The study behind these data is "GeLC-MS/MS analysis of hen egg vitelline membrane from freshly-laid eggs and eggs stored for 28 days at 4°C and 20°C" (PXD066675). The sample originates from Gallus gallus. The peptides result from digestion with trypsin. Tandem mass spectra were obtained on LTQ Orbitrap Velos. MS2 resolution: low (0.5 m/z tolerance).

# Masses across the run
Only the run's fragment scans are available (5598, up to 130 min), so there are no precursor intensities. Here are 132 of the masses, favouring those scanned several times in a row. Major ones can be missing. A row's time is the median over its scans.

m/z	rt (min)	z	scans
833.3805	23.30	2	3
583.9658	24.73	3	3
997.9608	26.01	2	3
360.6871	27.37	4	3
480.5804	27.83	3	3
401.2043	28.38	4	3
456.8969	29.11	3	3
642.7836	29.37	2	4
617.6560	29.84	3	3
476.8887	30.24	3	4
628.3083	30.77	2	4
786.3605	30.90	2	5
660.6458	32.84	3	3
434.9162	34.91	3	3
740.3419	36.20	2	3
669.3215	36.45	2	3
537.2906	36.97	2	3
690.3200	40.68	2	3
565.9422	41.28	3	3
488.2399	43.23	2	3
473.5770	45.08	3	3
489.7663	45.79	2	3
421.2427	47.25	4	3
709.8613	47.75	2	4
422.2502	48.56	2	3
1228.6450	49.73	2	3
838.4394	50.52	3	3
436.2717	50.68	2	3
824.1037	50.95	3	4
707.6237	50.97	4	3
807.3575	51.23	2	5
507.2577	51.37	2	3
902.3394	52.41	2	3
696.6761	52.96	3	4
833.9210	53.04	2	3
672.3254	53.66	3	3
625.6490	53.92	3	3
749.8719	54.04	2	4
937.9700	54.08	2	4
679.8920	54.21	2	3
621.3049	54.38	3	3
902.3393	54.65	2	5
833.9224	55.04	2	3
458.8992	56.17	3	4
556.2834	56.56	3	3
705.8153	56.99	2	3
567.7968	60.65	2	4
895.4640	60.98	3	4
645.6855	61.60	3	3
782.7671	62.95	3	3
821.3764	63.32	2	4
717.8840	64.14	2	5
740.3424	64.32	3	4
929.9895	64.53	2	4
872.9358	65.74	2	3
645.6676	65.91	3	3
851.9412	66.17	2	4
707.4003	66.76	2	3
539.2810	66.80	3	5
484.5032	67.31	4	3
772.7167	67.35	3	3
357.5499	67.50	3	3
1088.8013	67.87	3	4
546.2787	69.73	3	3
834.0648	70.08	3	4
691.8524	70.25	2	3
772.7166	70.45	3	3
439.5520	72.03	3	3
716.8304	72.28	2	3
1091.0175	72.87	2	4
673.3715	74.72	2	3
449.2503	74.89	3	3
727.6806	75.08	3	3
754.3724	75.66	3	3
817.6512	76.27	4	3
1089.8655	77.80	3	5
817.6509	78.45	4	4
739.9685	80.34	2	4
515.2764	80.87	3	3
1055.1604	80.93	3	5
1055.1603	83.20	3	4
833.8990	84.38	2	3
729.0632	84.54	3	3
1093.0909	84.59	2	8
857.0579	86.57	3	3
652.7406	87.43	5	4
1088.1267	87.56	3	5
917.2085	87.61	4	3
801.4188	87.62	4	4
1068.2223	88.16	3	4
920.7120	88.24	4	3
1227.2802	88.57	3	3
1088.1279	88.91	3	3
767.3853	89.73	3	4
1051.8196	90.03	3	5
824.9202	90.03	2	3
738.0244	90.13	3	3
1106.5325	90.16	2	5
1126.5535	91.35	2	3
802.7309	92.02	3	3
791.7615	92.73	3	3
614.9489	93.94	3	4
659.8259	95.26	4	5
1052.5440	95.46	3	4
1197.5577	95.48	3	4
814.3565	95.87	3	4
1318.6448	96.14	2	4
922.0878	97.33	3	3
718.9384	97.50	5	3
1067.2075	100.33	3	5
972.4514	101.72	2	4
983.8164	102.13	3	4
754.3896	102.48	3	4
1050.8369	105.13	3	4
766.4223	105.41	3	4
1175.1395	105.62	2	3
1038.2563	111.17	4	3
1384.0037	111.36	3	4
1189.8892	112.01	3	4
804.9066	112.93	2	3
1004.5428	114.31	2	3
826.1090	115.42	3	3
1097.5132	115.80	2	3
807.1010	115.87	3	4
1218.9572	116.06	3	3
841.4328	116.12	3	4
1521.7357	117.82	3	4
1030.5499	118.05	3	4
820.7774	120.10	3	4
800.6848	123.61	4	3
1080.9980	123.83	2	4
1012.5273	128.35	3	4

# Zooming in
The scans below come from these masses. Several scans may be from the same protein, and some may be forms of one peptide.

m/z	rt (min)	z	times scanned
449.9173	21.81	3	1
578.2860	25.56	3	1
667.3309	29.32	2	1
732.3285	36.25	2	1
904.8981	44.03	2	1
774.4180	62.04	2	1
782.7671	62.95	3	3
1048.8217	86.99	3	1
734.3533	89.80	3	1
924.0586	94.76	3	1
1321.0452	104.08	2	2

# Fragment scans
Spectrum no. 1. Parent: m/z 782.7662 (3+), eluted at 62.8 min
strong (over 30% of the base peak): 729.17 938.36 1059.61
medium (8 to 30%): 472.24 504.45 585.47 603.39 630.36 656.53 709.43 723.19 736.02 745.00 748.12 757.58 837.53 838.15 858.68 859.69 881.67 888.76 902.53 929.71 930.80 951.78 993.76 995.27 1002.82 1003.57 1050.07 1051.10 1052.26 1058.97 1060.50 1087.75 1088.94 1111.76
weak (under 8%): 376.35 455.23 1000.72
Ion assignments: 472.24 [b4 or y4], 585.47 [y5], 630.36 [b12^2], 656.53 [y6], 709.43 [b14^2], 723.19 [y15^2], 736.02 [b15-H2O^2], 745.00 [b15^2], 757.58 [y7], 858.68 [y8], 859.69 [y8+i], 881.67 [b18^2], 888.76 [y18^2], 902.53 [b8], 929.71 [y9], 930.80 [y9+i], 938.36 [y19^2 or b19^2], 993.76 [y20-H2O^2], 1000.72 [y10], 1002.82 [y20^2], 1051.10 [b21^2], 1087.75 [y11], 1088.94 [y11+i]
First choice: TKIEVSEDGTKASAATTAILIAR
Certainty: confident, 99%
Source protein: Serpin family E member 2 (SERPINE2, A0A8V1ACC3)

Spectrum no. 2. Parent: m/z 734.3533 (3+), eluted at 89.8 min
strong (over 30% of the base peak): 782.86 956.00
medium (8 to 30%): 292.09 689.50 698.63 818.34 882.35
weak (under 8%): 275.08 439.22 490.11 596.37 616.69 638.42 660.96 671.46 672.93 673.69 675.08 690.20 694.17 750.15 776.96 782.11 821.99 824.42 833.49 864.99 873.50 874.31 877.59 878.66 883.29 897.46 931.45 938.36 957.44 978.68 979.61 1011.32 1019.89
Ion assignments: 292.09 [b2], 439.22 [b3], 638.42 [b5], 671.46 [y6-H2O], 689.50 [y6 or y12^2], 782.86 [y13^2], 818.34 [y14^2], 882.35 [y15^2]
First choice: YQFQAWGEC(+57.02)DLNTALKTR
Certainty: confident, 99%
Source protein: Pleiotrophin (PTN, P32760)

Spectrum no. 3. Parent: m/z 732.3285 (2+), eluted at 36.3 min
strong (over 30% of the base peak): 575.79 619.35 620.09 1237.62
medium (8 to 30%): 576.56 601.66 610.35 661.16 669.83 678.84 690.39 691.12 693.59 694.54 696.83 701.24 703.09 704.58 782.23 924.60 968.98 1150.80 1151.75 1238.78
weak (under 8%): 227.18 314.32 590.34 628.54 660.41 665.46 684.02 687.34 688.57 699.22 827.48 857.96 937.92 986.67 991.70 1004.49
Ion assignments: 227.18 [b2], 314.32 [b3], 575.79 [y10^2], 619.35 [y11^2 or y5-H2O], 694.54 [y6], 827.48 [b8], 924.60 [y8], 1150.80 [y10], 1151.75 [y10+i], 1237.62 [y11], 1238.78 [y11+i]
First choice: LISPEDDGC(+57.02)VC(+57.02)AK
Certainty: probable, 90%
Source protein: Ovostatin (P20740)

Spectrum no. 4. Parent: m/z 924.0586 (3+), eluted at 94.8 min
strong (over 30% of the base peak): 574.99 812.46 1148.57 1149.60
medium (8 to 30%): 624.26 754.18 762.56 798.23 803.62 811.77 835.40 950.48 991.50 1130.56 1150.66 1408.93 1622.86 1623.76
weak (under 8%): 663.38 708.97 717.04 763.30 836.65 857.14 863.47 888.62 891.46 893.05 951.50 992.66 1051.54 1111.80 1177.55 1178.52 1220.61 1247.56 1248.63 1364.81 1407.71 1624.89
Ion assignments: 574.99 [y11^2], 624.26 [y12^2], 663.38 [y6], 754.18 [y14^2], 762.56 [b12^2], 811.77 [b13^2], 835.40 [y8 or a7], 863.47 [b7], 950.48 [y9], 951.50 [y9+i], 991.50 [b8], 992.66 [b8+i], 1051.54 [y10], 1130.56 [y11-H2O], 1148.57 [y11], 1149.60 [y11+i], 1177.55 [b9], 1220.61 [y21^2], 1407.71 [y13], 1622.86 [b13], 1623.76 [b13+i]
First choice: KSDC(+57.02)GEWQWSVC(+57.02)VPTN(+0.98)GDC(+57.02)GLGTR
Certainty: probable, 95%
Source protein: Pleiotrophin (PTN, P32760)

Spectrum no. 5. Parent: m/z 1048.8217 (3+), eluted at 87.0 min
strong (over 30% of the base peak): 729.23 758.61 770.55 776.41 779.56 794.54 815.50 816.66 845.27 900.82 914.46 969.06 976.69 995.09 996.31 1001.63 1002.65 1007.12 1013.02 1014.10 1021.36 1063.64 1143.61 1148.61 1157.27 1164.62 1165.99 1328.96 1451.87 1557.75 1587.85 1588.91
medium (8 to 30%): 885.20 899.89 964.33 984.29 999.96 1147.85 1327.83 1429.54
Ion assignments: 729.23 [b16^2], 758.61 [y7], 770.55 [b8 or b17-H2O^2], 779.56 [b17^2], 815.50 [y8], 816.66 [y8+i], 845.27 [y15^2], 914.46 [y9], 964.33 [y19-H2O^2], 999.96 [y30-H2O^3], 1001.63 [y10], 1002.65 [y10+i], 1143.61 [b11], 1164.62 [y11], 1165.99 [b23^2], 1327.83 [y12], 1451.87 [y29^2], 1557.75 [b17], 1587.85 [y14], 1588.91 [y14+i]
First choice: ELGGREAGEEDGGAGATPYYYSVGELQVGGR
Certainty: probable, 90%
Source protein: Netrin-3 (NTN3, Q90923)

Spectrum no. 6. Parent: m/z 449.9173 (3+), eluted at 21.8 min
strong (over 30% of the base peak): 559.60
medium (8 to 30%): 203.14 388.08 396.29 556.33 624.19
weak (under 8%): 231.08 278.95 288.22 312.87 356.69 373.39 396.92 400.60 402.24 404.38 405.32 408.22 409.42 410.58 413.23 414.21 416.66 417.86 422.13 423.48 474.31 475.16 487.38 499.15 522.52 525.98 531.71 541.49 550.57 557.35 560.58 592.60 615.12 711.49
Ion assignments: 203.14 [a2], 231.08 [b2], 288.22 [b3], 388.08 [y3], 474.31 [y8^2], 487.38 [y4], 559.60 [y10^2], 624.19 [y5 or y11^2], 711.49 [y6]
First choice: TEGLHVSHVLQK
Certainty: confident, 99%
Source protein: Serpin family E member 2 (SERPINE2, A0A8V1ACC3)

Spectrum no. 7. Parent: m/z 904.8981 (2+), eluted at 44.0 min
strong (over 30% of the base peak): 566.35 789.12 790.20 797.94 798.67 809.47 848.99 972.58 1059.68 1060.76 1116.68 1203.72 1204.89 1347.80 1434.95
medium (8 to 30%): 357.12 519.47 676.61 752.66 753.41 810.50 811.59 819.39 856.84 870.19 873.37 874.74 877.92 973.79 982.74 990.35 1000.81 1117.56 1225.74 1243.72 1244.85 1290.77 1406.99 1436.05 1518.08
Ion assignments: 519.47 [b5], 566.35 [y4], 752.66 [y5], 797.94 [y14^2], 809.47 [y6], 810.50 [y6+i], 972.58 [y7], 1059.68 [y8], 1116.68 [y9], 1117.56 [y9+i], 1203.72 [y10], 1204.89 [y10+i], 1225.74 [b12-H2O], 1243.72 [b12], 1244.85 [b12+i], 1290.77 [y11], 1347.80 [y12], 1434.95 [y13], 1436.05 [y13+i]
First choice: ITC(+57.02)SGSSGSYGWYQQK
Certainty: confident, 99%
Source protein: Ig-like domain-containing protein (A0A8V0ZVP0)

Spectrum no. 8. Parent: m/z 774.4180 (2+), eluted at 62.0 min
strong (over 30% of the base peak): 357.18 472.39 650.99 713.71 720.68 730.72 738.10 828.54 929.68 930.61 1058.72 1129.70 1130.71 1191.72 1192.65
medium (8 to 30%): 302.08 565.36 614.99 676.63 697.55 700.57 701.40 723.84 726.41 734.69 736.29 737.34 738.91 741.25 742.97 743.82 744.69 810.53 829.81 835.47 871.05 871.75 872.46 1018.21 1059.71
Ion assignments: 357.18 [y3], 472.39 [y4], 565.36 [y10^2], 614.99 [y11^2], 713.71 [y6], 810.53 [y7-H2O], 828.54 [y7], 835.47 [b8], 929.68 [y8], 930.61 [y8+i], 1058.72 [y9], 1059.71 [y9+i], 1129.70 [y10], 1130.71 [y10+i], 1191.72 [b11], 1192.65 [b11+i]
First choice: FTAVAETDLKDPLK
Certainty: confident, 99%
Source protein: Serpin family E member 2 (SERPINE2, A0A8V1ACC3)

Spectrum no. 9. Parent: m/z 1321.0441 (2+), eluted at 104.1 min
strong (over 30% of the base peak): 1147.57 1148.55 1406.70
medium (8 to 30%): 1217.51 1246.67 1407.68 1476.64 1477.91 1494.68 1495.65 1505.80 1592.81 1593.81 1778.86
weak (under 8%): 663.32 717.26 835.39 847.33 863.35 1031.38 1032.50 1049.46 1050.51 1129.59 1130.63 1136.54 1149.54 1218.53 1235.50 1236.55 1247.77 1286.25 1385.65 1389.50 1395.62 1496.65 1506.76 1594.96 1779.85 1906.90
Ion assignments: 663.32 [y6], 717.26 [b6-H2O], 863.35 [b7], 1031.38 [b8-H2O], 1049.46 [b8], 1050.51 [y10], 1129.59 [y11-H2O], 1130.63 [y11-NH3], 1136.54 [b9], 1147.57 [y11], 1148.55 [y11+i], 1217.51 [b10-H2O], 1235.50 [b10], 1236.55 [b10+i], 1246.67 [y12], 1247.77 [y12+i], 1395.62 [b11], 1406.70 [y13], 1407.68 [y13+i], 1476.64 [b12-H2O], 1494.68 [b12], 1495.65 [b12+i], 1505.80 [y14], 1506.76 [y14+i], 1592.81 [y15], 1593.81 [y15+i], 1778.86 [y16], 1779.85 [y16+i], 1906.90 [y17]
First choice: SDC(+57.02)GEWQWSVC(+57.02)VPTNGDC(+57.02)GLGTR
Certainty: probable, 90%
Source protein: Pleiotrophin (PTN, P32760)

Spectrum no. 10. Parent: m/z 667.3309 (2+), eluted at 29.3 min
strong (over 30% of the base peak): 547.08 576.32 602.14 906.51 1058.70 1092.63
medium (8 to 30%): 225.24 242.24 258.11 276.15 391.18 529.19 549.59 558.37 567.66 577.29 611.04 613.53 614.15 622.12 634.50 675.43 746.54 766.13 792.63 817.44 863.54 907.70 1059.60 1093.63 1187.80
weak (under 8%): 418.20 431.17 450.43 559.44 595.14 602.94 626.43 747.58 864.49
Ion assignments: 225.24 [b2-NH3], 242.24 [b2], 258.11 [y2-H2O], 276.15 [y2], 391.18 [y3], 547.08 [y9^2], 558.37 [y5-H2O], 576.32 [y5], 577.29 [y5+i], 602.14 [y10-H2O^2], 611.04 [y10^2], 675.43 [y6], 746.54 [y7], 747.58 [y7+i], 906.51 [y8], 907.70 [y8+i], 1058.70 [b9], 1059.60 [b9+i], 1092.63 [y9], 1093.63 [y9+i], 1187.80 [b10]
First choice: IQWC(+57.02)AVGKDEK
Certainty: confident, 99%
Source protein: Ovotransferrin (P02789)

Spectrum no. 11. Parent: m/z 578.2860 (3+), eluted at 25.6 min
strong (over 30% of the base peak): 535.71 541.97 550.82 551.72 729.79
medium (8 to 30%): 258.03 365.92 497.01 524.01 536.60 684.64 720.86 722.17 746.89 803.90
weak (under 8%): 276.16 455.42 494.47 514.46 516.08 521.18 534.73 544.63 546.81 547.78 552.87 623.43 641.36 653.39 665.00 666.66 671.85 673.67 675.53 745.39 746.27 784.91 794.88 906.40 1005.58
Compared with scan 10, the neutral mass is about 399.19 Da heavier. Shared peaks include that scan's y2, y6, y8 and y9^2. Moved by the same mass: that scan's b2 to 641.36 (b5 here).
Ion assignments: 276.16 [y2], 494.47 [b7^2], 535.71 [y13^3], 546.81 [y9^2], 623.43 [b5-H2O], 641.36 [b5], 671.85 [b11^2], 675.53 [y6], 729.79 [b12^2], 745.39 [y12^2], 906.40 [y8]
First choice: ENRIQWC(+57.02)AVGKDEK
Certainty: confident, 99%
Source protein: Ovotransferrin (P02789)

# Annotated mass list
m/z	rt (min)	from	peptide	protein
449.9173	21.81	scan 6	TEGLHVSHVLQK	SERPINE2
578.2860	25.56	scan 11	ENRIQWC(+57.02)AVGKDEK	Ovotransferrin (P02789)
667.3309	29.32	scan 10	IQWC(+57.02)AVGKDEK	Ovotransferrin (P02789)
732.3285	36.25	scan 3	LISPEDDGC(+57.02)VC(+57.02)AK	Ovostatin (P20740)
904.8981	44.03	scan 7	ITC(+57.02)SGSSGSYGWYQQK	Ig-like domain-containing protein (A0A8V0ZVP0)
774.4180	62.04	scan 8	FTAVAETDLKDPLK	SERPINE2
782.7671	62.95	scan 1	TKIEVSEDGTKASAATTAILIAR	SERPINE2
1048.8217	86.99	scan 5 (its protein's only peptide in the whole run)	ELGGREAGEEDGGAGATPYYYSVGELQVGGR	NTN3 (rests on one peptide)
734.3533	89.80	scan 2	YQFQAWGEC(+57.02)DLNTALKTR	PTN
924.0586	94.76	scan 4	KSDC(+57.02)GEWQWSVC(+57.02)VPTN(+0.98)GDC(+57.02)GLGTR	PTN
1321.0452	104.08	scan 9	SDC(+57.02)GEWQWSVC(+57.02)VPTNGDC(+57.02)GLGTR	PTN

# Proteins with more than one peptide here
- Scans 1, 6 and 8: 3 peptides of Serpin family E member 2 (SERPINE2, A0A8V1ACC3). These scans cover residues 357-370 and 391-425 of its 458 residues.
- Scans 2, 4 and 9: 3 peptides of Pleiotrophin (PTN, P32760). These scans cover residues 42-65 and 99-116 of its 165 residues.
- Scans 10 and 11: 2 peptides of Ovotransferrin (P02789). These scans cover residues 361-374 of its 705 residues.